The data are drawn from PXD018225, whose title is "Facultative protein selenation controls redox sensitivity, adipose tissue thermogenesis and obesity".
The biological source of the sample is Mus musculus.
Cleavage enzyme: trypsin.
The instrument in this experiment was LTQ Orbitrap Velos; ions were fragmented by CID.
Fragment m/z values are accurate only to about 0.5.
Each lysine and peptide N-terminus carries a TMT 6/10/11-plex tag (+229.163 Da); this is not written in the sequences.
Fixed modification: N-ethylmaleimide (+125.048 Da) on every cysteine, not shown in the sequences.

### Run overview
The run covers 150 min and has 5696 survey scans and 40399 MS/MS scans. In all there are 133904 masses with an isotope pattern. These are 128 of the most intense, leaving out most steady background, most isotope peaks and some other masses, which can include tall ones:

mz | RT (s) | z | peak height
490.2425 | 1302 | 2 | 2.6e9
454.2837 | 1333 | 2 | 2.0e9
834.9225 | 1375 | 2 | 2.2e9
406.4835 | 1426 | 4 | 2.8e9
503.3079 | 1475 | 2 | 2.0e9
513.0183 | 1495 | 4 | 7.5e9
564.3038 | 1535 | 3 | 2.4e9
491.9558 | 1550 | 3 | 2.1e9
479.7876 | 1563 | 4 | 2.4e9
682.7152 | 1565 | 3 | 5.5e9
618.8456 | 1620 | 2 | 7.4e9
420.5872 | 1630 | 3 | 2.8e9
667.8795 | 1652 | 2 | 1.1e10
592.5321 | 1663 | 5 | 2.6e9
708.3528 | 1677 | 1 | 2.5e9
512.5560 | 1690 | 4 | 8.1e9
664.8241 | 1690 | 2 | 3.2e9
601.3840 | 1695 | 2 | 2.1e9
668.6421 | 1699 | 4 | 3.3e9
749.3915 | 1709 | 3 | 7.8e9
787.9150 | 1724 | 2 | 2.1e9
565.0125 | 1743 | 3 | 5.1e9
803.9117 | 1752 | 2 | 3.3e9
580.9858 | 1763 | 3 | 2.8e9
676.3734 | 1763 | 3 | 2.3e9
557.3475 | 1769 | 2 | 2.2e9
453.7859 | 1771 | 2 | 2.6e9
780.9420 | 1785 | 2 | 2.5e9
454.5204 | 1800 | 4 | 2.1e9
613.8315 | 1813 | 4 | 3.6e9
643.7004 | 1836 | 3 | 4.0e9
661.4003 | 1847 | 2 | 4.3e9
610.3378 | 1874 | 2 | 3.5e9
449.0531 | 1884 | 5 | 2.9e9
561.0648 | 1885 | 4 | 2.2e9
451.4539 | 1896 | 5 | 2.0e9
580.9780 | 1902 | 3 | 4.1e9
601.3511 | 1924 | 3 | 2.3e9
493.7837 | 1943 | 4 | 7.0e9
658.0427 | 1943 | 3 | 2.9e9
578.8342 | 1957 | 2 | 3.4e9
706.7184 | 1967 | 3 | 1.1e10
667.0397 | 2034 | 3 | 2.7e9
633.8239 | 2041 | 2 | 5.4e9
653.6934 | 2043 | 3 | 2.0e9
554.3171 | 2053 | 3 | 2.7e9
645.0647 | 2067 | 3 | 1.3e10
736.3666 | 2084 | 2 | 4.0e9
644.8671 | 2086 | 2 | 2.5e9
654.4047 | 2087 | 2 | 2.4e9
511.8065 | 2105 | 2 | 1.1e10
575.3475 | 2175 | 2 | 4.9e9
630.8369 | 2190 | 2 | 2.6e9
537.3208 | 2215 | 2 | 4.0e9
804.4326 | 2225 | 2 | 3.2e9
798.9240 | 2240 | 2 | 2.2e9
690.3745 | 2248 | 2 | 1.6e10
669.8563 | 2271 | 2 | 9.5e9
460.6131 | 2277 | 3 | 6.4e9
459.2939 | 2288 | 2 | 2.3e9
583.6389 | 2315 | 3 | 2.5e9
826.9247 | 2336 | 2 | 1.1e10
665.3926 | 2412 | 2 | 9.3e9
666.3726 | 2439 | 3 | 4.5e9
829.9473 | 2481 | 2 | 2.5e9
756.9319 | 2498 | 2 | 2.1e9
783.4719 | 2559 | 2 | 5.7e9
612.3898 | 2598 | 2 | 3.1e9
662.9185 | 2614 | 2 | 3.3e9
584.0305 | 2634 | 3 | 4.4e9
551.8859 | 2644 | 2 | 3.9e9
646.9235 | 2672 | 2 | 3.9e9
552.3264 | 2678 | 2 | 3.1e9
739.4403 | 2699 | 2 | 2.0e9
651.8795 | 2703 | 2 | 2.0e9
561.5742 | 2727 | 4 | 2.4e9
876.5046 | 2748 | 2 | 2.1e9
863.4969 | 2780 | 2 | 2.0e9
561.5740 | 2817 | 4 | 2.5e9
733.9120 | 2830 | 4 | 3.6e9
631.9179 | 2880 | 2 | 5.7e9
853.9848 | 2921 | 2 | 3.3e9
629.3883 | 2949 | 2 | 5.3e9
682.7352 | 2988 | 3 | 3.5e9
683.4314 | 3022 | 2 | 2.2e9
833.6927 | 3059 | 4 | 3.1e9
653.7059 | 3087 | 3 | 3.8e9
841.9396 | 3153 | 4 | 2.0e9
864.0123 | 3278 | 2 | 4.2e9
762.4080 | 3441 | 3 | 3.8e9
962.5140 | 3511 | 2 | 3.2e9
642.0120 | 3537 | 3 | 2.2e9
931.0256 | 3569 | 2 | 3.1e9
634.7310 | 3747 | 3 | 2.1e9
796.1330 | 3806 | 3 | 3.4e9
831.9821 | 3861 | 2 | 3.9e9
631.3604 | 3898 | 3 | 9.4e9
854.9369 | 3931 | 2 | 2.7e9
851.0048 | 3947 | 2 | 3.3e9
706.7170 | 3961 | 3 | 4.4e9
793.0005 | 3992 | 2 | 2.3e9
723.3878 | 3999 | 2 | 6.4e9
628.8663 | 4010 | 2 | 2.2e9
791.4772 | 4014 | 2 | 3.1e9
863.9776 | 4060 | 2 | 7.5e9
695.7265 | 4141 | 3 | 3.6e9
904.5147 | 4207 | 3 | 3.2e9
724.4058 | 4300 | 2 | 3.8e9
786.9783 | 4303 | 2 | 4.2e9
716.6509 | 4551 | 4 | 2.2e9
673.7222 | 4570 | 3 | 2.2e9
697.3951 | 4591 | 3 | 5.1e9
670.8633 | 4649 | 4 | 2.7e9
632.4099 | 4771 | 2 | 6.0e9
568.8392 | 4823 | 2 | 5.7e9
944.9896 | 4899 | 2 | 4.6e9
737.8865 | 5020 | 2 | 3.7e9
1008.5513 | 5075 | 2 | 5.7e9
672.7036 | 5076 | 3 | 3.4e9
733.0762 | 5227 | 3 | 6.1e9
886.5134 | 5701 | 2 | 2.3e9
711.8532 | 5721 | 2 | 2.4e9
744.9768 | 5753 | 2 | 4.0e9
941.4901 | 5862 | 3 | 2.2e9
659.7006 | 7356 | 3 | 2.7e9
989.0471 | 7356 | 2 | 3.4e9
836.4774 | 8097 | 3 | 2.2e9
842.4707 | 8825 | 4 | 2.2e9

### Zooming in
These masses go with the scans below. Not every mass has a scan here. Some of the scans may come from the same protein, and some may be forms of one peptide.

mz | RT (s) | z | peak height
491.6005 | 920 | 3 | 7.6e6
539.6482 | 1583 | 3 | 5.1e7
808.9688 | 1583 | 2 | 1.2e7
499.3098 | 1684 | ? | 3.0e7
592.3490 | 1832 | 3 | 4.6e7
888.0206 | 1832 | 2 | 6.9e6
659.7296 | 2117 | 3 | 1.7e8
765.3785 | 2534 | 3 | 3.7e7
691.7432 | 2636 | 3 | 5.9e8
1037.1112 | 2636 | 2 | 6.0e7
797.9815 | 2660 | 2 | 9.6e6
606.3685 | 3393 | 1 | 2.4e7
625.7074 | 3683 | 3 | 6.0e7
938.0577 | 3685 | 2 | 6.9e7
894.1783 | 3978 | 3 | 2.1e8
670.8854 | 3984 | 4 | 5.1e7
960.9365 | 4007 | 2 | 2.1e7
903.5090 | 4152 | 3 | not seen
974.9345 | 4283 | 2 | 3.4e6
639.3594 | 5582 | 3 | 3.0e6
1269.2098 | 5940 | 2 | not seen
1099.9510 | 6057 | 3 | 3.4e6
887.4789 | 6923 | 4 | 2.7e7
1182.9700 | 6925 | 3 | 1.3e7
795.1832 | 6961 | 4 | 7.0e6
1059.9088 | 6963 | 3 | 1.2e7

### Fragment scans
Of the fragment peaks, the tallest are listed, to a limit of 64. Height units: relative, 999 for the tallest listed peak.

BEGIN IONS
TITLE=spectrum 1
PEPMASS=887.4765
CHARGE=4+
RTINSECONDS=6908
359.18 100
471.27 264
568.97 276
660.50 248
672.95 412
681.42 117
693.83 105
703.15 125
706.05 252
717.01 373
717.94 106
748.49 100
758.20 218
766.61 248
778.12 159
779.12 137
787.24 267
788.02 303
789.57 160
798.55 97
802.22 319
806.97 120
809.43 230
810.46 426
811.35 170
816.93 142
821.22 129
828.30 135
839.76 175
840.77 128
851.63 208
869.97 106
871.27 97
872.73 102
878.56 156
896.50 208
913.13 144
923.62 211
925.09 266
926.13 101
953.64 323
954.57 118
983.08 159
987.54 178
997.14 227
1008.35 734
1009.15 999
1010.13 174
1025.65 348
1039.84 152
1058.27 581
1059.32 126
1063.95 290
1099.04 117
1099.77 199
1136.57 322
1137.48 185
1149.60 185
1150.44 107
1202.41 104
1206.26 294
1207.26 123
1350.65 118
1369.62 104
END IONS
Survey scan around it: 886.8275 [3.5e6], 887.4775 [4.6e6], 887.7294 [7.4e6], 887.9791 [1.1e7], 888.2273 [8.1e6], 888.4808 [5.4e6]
Best match: QIPLQSPDLEFGSGFQPQVLPTQPSPVAPSR, probability 0.99
Protein: ER membrane protein complex subunit 1 (Emc1, Q8C7X2)
Ions assigned:
  359.18 y3
  810.46 y8
  1136.57 y11
  568.97 y11++
  851.63 y16++
  925.09 y17++
  953.64 y18++
  997.14 y19++
  1025.65 y20++
  1099.04 y21++
  471.27 b2
  681.42 b4
  809.43 b5
  896.50 b6
  1350.65 b10
  923.62 b15++
  987.54 b16++
  1149.60 b19++
  1206.26 b20++
  1369.62 y26++ or b23++
  811.35 y8 iso1
  1137.48 y11 iso1

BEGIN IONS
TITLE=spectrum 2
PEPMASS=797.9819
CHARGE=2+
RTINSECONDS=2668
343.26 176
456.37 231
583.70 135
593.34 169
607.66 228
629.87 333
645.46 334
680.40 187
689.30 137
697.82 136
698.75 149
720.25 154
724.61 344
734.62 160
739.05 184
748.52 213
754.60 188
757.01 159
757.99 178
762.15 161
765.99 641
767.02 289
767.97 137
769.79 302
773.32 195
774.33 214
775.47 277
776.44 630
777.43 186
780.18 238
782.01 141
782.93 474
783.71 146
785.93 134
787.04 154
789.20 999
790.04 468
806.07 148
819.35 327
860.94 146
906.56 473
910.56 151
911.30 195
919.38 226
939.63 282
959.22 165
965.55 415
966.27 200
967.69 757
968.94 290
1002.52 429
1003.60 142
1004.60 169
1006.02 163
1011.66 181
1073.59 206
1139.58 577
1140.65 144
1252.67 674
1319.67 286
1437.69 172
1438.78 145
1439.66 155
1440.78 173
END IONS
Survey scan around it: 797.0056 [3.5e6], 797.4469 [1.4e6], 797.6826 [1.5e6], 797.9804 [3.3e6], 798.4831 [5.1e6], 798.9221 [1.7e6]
Best match: ILHSILLNGETR, probability 0.99
Protein: Ubiquitin conjugation factor E4 B (Ube4b, Q9ES00)
Ions assigned:
  689.30 y6
  1002.52 y9
  1139.58 y10
  1252.67 y11
  343.26 b1
  456.37 b2
  593.34 b3
  680.40 b4
  906.56 b6
  1319.67 b10
  775.47 b5-H2O
  789.20 precursor-H2O++
  1003.60 y9 iso1
  1140.65 y10 iso1

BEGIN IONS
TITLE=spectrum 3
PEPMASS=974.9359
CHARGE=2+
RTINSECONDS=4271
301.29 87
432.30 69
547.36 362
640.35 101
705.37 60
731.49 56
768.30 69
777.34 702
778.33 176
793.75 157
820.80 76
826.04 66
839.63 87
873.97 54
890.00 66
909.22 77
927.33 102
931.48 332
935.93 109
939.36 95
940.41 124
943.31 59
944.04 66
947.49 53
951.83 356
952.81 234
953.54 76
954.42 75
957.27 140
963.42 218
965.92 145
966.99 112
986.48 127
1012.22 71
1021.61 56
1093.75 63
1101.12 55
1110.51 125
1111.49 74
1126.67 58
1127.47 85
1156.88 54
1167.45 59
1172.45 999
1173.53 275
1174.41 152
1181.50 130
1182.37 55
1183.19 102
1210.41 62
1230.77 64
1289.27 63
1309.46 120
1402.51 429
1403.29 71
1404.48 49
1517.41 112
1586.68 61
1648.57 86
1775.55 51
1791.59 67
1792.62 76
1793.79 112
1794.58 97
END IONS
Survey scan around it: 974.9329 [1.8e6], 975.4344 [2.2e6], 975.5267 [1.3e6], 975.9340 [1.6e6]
Best match: AMDS(+27.99)DWFAQNYMGR, probability 0.90
Protein: Trifunctional enzyme subunit beta, mitochondrial (Hadhb, Q99JY0)
Ions assigned:
  640.35 y5
  768.30 y6
  839.63 y7
  986.48 y8
  1172.45 y9
  1402.51 y11
  1517.41 y12
  1648.57 y13
  301.29 b1
  432.30 b2
  547.36 b3
  777.34 b5
  963.42 b6
  1110.51 b7
  1181.50 b8
  1309.46 b9
  1586.68 b11
  965.92 precursor-H2O++
  778.33 b5 iso1
  1111.49 b7 iso1
  1173.53 y9 iso1
  1182.37 b8 iso1

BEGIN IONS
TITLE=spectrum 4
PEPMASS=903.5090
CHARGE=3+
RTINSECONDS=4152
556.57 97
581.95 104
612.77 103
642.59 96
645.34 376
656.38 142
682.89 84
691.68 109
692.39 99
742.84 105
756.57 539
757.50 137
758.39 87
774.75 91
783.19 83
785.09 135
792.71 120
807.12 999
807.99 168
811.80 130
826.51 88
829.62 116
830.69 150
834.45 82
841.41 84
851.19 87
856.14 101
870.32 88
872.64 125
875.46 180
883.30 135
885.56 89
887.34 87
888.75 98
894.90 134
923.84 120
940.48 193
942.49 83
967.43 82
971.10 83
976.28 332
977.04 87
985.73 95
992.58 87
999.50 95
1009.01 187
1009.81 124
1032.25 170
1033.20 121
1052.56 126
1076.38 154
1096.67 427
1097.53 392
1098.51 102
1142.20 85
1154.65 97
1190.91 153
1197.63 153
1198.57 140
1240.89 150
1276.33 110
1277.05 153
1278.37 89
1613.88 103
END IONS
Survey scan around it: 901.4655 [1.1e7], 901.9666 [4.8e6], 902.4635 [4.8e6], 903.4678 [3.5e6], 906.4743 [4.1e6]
Best match: unassigned

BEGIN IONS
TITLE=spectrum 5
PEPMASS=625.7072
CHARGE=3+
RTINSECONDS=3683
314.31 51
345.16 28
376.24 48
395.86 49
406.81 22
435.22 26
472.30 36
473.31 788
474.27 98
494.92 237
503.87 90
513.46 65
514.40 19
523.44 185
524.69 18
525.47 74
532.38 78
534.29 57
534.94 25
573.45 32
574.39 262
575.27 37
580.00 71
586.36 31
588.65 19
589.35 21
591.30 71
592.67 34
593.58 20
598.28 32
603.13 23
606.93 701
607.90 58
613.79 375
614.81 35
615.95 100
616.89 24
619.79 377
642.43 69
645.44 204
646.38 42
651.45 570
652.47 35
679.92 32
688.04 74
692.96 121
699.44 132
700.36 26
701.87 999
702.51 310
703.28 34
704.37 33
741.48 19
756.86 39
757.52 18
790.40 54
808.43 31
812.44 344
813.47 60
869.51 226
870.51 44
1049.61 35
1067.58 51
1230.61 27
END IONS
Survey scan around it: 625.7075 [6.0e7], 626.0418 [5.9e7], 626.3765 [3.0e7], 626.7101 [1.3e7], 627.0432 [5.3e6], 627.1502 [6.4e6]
Best match: DQLLLGPTYATPK, probability 0.99
Protein: Trifunctional enzyme subunit beta, mitochondrial (Hadhb, Q99JY0)
Ions assigned:
  376.24 y1
  574.39 y3
  645.44 y4
  808.43 y5
  503.87 y7++
  532.38 y8++
  345.16 b1
  586.36 b3
  699.44 b4
  812.44 b5
  869.51 b6
  1067.58 b8
  534.29 b8++
  1230.61 b9
  615.95 b9++
  651.45 b10++
  494.92 y7-H2O++
  523.44 y8-H2O++
  1049.61 b8-H2O
  606.93 b9-H2O++
  473.31 y2 or b2
  692.96 b11-H2O++ or y11-H2O++
  701.87 b11++ or y11++
  619.79 precursor-H2O+++
  575.27 y3 iso1
  646.38 y4 iso1
  700.36 b4 iso1
  813.47 b5 iso1
  870.51 b6 iso1

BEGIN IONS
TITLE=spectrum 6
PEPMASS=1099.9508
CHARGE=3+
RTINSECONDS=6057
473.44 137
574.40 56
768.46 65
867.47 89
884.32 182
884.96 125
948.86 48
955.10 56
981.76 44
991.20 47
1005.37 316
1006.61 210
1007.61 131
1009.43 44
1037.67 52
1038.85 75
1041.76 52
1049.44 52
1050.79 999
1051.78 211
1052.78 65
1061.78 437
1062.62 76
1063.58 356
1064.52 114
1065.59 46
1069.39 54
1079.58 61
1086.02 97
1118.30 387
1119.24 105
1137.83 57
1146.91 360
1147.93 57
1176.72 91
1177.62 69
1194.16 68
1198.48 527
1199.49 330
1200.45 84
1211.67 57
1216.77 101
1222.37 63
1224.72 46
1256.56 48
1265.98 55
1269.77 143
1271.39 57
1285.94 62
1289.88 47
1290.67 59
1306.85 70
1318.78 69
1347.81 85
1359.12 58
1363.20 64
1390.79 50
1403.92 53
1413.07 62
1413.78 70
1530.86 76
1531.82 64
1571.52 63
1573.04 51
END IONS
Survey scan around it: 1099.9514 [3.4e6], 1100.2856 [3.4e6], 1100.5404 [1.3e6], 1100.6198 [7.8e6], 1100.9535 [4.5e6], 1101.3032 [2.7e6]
Best match: DFIYVSQ(+0.98)DPKDQLLLGPTYATPK, probability 0.85 / DFIYVSQDPKDQ(+0.98)LLLGPTYATPK, probability 0.05
The fragments leave the site open.
Protein: Trifunctional enzyme subunit beta, mitochondrial (Hadhb, Q99JY0)
Ions assigned for the leading candidate:
  473.44 y2
  574.40 y3
  1006.61 y7
  1063.58 y8
  1176.72 y9
  1289.88 y10
  1530.86 y12
  1050.79 y15++
  1403.92 y21++
  768.46 b4
  867.47 b5
  1198.48 b8
  884.32 b11++
  1005.37 b13++
  1061.78 b14++
  1118.30 b15++
  1146.91 b16++
  1007.61 y7 iso1
  1064.52 y8 iso1
  1177.62 y9 iso1
  1199.49 b8 iso1
  1531.82 y12 iso1

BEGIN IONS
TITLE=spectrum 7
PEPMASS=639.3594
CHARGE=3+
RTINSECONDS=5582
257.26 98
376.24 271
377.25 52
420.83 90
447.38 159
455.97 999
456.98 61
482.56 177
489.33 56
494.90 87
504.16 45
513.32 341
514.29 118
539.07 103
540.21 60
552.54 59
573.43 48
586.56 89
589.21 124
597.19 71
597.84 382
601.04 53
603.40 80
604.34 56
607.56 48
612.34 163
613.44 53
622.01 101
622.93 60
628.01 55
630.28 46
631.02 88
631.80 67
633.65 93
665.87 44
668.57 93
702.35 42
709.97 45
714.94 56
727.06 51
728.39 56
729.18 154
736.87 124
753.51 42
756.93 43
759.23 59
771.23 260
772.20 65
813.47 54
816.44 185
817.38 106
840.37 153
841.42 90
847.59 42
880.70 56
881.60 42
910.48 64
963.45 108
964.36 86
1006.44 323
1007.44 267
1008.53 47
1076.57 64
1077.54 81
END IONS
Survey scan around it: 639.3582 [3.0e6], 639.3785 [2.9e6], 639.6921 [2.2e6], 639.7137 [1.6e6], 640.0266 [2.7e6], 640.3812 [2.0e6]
Best match: MVEINFLCVHK, probability 0.99
Protein: Glycylpeptide N-tetradecanoyltransferase 1 (Nmt1, O70310) (or a close relative)
Ions assigned:
  376.24 y1
  513.32 y2
  257.26 y2++
  612.34 y3
  840.37 y4
  420.83 y4++
  729.18 y9++
  589.21 b3
  702.35 b4
  816.44 b5
  963.45 b6
  482.56 b6++
  1076.57 b7
  539.07 b7++
  771.23 b10++
  633.65 precursor-H2O+++
  377.25 y1 iso1
  514.29 y2 iso1
  613.44 y3 iso1
  817.38 b5 iso1
  841.42 y4 iso1

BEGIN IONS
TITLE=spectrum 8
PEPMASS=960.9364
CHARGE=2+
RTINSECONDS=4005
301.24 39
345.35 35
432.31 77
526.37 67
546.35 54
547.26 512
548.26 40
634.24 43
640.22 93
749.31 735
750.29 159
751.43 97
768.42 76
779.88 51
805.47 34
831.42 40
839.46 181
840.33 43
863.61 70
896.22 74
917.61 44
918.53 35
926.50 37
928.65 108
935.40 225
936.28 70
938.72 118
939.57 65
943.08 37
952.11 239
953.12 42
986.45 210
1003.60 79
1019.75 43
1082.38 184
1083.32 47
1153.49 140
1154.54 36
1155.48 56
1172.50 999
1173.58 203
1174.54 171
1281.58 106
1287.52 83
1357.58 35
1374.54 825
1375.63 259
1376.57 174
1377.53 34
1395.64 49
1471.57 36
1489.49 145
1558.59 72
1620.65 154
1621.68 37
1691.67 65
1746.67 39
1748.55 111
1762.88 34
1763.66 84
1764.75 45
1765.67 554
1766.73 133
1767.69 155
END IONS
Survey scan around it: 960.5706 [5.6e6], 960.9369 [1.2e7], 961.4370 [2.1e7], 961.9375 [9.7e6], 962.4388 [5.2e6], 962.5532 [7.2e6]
Compared with scan 3, this peptide measures about 28.00 Da lighter. The peaks in common include scan 3's b1, b2, b3, y5, y6, y7, y8 and y9. Shifted by that mass: that scan's b5 to 749.31, b6 to 935.40, b7 to 1082.38, b8 to 1153.49, b9 to 1281.58.
Best match: AMDSDWFAQNYMGR, probability 0.99
Protein: Trifunctional enzyme subunit beta, mitochondrial (Hadhb, Q99JY0)
Ions assigned:
  526.37 y4
  640.22 y5
  768.42 y6
  839.46 y7
  986.45 y8
  1172.50 y9
  1287.52 y10
  1374.54 y11
  1489.49 y12
  1620.65 y13
  301.24 b1
  432.31 b2
  547.26 b3
  634.24 b4
  749.31 b5
  935.40 b6
  1082.38 b7
  1153.49 b8
  1281.58 b9
  1395.64 b10
  1558.59 b11
  1746.67 b13
  1155.48 y9-NH3
  1357.58 y11-NH3
  1471.57 y12-H2O
  952.11 precursor-H2O++
  548.26 b3 iso1
  840.33 y7 iso1
  936.28 b6 iso1
  1083.32 b7 iso1
  1173.58 y9 iso1
  1375.63 y11 iso1
  1621.68 y13 iso1

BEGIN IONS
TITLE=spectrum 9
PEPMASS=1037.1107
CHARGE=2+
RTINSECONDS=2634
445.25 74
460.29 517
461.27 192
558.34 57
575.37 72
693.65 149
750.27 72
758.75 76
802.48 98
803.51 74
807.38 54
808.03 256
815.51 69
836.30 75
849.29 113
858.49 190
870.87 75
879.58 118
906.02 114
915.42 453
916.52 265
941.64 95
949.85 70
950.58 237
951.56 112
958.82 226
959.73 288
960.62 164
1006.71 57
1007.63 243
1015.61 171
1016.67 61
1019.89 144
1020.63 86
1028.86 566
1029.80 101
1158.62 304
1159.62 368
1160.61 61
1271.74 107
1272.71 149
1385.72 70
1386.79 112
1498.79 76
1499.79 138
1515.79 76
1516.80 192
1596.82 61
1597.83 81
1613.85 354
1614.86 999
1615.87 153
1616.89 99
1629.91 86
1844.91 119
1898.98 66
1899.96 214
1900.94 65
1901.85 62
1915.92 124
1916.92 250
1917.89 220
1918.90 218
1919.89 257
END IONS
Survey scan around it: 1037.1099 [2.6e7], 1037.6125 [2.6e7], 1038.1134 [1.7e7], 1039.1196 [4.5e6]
Best match: SQIKNEINIDTLAR, probability 0.99
Protein: ER membrane protein complex subunit 1 (Emc1, Q8C7X2)
Ions assigned:
  460.29 y4
  575.37 y5
  802.48 y7
  915.42 y8
  1515.79 y11
  758.75 y11++
  445.25 b2
  558.34 b3
  1271.74 b7
  1385.72 b8
  693.65 b8++
  1613.85 b10
  807.38 b10++
  1898.98 b13
  1596.82 b10-NH3
  1158.62 y10 or b6
  1028.86 precursor-NH3++
  461.27 y4 iso1
  916.52 y8 iso1

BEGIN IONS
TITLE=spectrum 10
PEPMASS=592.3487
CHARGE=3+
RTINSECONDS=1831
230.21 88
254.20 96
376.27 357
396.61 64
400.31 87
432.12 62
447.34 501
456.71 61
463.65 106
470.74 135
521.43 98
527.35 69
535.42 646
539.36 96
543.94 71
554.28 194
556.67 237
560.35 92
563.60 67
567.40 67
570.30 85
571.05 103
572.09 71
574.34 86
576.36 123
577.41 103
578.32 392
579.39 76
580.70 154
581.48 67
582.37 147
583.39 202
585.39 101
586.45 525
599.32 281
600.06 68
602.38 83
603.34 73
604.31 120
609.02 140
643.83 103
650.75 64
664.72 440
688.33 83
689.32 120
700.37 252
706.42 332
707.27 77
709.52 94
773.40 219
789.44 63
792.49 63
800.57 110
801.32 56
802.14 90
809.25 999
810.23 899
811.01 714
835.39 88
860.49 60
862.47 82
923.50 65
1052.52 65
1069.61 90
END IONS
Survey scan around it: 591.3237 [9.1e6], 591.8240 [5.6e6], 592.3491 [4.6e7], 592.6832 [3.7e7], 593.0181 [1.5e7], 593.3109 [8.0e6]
Best match: GIRPSSLEQMAK, probability 0.99
Protein: Trifunctional enzyme subunit beta, mitochondrial (Hadhb, Q99JY0)
Ions assigned:
  376.27 y1
  447.34 y2
  578.32 y3
  706.42 y4
  835.39 y5
  400.31 b2
  470.74 b7++
  1069.61 b8
  535.42 b8++
  599.32 b9++
  664.72 b10++
  700.37 b11++
  560.35 y3-H2O
  539.36 b3-NH3
  688.33 y10++ or y4-H2O
  586.45 precursor-H2O+++
  579.39 y3 iso1
  707.27 y4 iso1

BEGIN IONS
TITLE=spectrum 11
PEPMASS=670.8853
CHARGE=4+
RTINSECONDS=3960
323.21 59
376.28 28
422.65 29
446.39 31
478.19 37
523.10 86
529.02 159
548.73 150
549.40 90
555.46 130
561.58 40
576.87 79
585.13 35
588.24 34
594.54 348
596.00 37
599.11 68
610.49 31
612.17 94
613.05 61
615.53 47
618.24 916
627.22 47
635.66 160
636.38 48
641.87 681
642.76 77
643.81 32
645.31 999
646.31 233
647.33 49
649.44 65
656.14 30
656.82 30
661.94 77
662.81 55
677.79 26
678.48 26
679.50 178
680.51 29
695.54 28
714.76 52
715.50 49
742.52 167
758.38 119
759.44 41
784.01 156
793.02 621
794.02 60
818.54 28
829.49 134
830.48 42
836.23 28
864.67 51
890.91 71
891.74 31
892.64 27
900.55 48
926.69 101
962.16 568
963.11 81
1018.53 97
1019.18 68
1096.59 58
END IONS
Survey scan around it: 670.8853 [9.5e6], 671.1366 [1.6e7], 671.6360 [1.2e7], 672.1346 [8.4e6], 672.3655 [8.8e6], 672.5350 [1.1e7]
Best match: SKPSPQLSAETPVAALPEFPR, probability 0.99
Protein: Tensin-1 (Tns1, E9Q0S6)
Ions assigned:
  645.31 y5
  758.38 y6
  829.49 y7
  900.55 y8
  1096.59 y10
  548.73 y10++
  742.52 b10++
  793.02 b11++
  926.69 b14++
  962.16 b15++
  1018.53 b16++
  784.01 b11-H2O++
  646.31 y5 iso1
  759.44 y6 iso1
  830.48 y7 iso1

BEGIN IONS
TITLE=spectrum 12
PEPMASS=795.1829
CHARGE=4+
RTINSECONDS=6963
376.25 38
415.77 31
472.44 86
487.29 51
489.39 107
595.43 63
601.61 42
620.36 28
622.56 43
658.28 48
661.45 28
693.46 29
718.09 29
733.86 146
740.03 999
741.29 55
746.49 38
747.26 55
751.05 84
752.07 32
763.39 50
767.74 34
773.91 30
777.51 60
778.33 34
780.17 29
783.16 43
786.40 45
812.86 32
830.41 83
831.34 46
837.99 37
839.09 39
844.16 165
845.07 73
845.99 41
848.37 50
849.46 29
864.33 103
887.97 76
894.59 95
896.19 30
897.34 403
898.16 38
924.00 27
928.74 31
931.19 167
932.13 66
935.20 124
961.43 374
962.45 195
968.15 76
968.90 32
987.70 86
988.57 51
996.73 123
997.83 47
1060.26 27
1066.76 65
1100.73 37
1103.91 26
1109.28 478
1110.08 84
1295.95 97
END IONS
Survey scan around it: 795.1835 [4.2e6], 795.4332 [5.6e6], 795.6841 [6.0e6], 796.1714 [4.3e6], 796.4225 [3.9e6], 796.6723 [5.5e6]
Best match: QEPYTLPQGFTWDALDLGDRGVLK, probability 0.99
Protein: Glycylpeptide N-tetradecanoyltransferase 1 (Nmt1, O70310)
Ions assigned:
  376.25 y1
  489.39 y2
  751.05 y12++
  844.16 y13++
  894.59 y14++
  968.15 y15++
  996.73 y16++
  1109.28 y18++
  740.03 y18+++
  487.29 b2
  747.26 b4
  848.37 b5
  961.43 b6
  897.34 b13++
  1295.95 b21++
  987.70 y16-H2O++
  733.86 y18-H2O+++
  472.44 y2-NH3 or b6-H2O++
  830.41 b5-H2O or b12-H2O++
  849.46 b5 iso1
  962.45 b6 iso1

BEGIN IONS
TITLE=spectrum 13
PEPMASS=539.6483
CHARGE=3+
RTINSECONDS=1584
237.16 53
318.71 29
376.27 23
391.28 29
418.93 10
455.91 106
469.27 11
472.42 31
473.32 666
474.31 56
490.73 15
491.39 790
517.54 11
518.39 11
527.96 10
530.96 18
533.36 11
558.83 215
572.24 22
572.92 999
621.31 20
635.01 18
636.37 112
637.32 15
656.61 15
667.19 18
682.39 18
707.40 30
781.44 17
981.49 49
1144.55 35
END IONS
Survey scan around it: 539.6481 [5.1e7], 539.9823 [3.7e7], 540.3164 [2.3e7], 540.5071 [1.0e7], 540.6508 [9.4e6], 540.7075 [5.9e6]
Best match: HAMIVEAYPK, probability 0.99
Protein: Trifunctional enzyme subunit beta, mitochondrial (Hadhb, Q99JY0)
Ions assigned:
  376.27 y1
  473.32 y2
  237.16 y2++
  636.37 y3
  318.71 y3++
  707.40 y4
  682.39 b4
  781.44 b5
  391.28 b5++
  455.91 b6++
  981.49 b7
  491.39 b7++
  1144.55 b8
  572.92 b8++
  474.31 y2 iso1
  637.32 y3 iso1

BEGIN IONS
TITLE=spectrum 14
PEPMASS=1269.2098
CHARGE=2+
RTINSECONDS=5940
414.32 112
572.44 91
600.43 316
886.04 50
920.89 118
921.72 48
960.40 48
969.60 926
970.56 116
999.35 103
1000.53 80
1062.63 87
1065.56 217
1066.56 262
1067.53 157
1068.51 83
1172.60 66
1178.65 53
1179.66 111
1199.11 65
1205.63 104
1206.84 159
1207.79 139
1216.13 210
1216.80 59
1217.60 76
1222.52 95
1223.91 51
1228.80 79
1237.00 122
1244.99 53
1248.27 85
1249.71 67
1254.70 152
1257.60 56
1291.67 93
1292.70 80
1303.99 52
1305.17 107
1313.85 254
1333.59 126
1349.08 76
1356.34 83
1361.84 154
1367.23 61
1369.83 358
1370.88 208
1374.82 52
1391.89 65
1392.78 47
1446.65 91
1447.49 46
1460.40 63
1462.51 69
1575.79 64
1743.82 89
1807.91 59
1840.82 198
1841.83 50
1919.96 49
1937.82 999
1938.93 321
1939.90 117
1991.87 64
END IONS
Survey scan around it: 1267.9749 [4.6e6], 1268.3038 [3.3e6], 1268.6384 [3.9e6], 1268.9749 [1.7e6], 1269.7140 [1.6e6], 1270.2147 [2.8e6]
Best match: IAWPPPAELGGSGSALEEGIK, probability 0.90
Protein: LIM domain and actin-binding protein 1 (Lima1, Q9ERG0)
Ions assigned:
  1333.59 y12
  1446.65 y13
  1575.79 y14
  1743.82 y16
  1840.82 y17
  920.89 y17++
  1937.82 y18
  969.60 y18++
  1062.63 y19++
  414.32 b2
  600.43 b3
  1462.51 b13
  1991.87 b18
  1919.96 y18-H2O
  960.40 y18-H2O++
  572.44 a3
  1447.49 y13 iso1
  1841.83 y17 iso1
  1938.93 y18 iso1

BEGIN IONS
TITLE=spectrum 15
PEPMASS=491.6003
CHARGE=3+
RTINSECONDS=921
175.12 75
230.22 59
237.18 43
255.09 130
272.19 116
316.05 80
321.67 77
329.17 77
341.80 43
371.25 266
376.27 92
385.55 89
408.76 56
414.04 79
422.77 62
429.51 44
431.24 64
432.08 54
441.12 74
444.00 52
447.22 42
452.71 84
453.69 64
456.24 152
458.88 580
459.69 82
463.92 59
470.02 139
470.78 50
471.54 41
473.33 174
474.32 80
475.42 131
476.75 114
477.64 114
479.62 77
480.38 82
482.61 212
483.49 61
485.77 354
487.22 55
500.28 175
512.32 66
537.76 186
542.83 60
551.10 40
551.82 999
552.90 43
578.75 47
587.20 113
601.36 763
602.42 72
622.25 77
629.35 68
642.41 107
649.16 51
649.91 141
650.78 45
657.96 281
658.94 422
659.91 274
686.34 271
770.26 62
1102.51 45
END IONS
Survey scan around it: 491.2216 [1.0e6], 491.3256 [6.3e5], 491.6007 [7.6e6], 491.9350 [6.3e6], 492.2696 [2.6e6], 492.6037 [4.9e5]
Best match: SRWQGEEVPR, probability 0.99
Protein: LIM domain and actin-binding protein 1 (Lima1, Q9ERG0)
Ions assigned:
  175.12 y1
  272.19 y2
  371.25 y3
  500.28 y4
  629.35 y5
  686.34 y6
  578.75 y9++
  473.33 b2
  237.18 b2++
  422.77 b5++
  487.22 b6++
  1102.51 b7
  551.82 b7++
  601.36 b8++
  649.91 b9++
  255.09 y2-NH3
  456.24 b2-NH3
  642.41 b3-NH3
  542.83 b7-H2O++
  485.77 precursor-H2O+++

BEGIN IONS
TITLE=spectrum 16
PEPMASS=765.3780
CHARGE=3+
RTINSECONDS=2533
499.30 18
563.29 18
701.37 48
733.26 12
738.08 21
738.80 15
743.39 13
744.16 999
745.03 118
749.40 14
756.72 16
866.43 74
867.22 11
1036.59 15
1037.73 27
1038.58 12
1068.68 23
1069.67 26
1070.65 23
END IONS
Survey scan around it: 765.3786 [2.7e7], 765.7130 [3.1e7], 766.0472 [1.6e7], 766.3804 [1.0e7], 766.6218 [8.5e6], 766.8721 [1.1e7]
Best match: AM(+15.99)DSDWFAQNYMGRK, probability 0.55
Protein: Trifunctional enzyme subunit beta, mitochondrial (Hadhb, Q99JY0), if the peptide is right
Ions assigned: nothing assigned

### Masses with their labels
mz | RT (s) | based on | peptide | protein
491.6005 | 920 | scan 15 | SRWQGEEVPR | Lima1
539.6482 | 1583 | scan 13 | HAMIVEAYPK | Hadhb
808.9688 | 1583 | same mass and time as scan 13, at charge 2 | HAMIVEAYPK | Hadhb
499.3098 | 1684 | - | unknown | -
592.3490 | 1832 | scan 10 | GIRPSSLEQMAK | Hadhb
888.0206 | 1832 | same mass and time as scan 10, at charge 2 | GIRPSSLEQMAK | Hadhb
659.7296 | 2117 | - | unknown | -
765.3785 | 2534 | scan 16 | AM(+15.99)DSDWFAQNYMGRK (uncertain) | Hadhb, if the peptide is right
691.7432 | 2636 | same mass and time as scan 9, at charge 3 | SQIKNEINIDTLAR | Emc1
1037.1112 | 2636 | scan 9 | SQIKNEINIDTLAR | Emc1
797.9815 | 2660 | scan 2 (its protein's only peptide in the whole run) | ILHSILLNGETR | Ube4b (rests on one peptide)
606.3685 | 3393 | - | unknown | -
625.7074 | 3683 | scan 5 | DQLLLGPTYATPK | Hadhb
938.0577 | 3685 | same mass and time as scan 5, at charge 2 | DQLLLGPTYATPK | Hadhb
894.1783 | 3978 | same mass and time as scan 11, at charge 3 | SKPSPQLSAETPVAALPEFPR | Tns1
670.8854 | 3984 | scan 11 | SKPSPQLSAETPVAALPEFPR | Tns1
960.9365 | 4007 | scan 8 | AMDSDWFAQNYMGR | Hadhb
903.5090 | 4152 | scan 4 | unknown | -
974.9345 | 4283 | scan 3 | AMDS(+27.99)DWFAQNYMGR | Hadhb
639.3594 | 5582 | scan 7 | MVEINFLCVHK | Nmt1 (or a close relative)
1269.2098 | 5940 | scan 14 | IAWPPPAELGGSGSALEEGIK | Lima1
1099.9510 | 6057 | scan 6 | DFIYVSQ(+0.98)DPKDQLLLGPTYATPK (site uncertain) | Hadhb
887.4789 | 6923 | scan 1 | QIPLQSPDLEFGSGFQPQVLPTQPSPVAPSR | Emc1
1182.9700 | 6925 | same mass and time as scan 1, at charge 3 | QIPLQSPDLEFGSGFQPQVLPTQPSPVAPSR | Emc1
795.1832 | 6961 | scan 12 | QEPYTLPQGFTWDALDLGDRGVLK | Nmt1
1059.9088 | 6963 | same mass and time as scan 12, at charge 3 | QEPYTLPQGFTWDALDLGDRGVLK | Nmt1

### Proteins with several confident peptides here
- Scans 1 and 9: 2 peptides of ER membrane protein complex subunit 1 (Emc1, Q8C7X2). These scans cover residues 259-289 and 518-531 of its 997 residues.
- Scans 3, 5, 6, 8, 10 and 13: 5 peptides of Trifunctional enzyme subunit beta, mitochondrial (Hadhb, Q99JY0). These scans cover residues 281-292, 340-362, 393-406 and 466-475 of its 475 residues. Scan 16 may belong here too.
- Scans 7 and 12: 2 peptides of Glycylpeptide N-tetradecanoyltransferase 1 (Nmt1, O70310). These scans cover residues 147-170 and 242-252 of its 496 residues. 1 of the peptides could also come from a close relative.
- Scans 14 and 15: 2 peptides of LIM domain and actin-binding protein 1 (Lima1, Q9ERG0). These scans cover residues 528-548 and 650-659 of its 753 residues.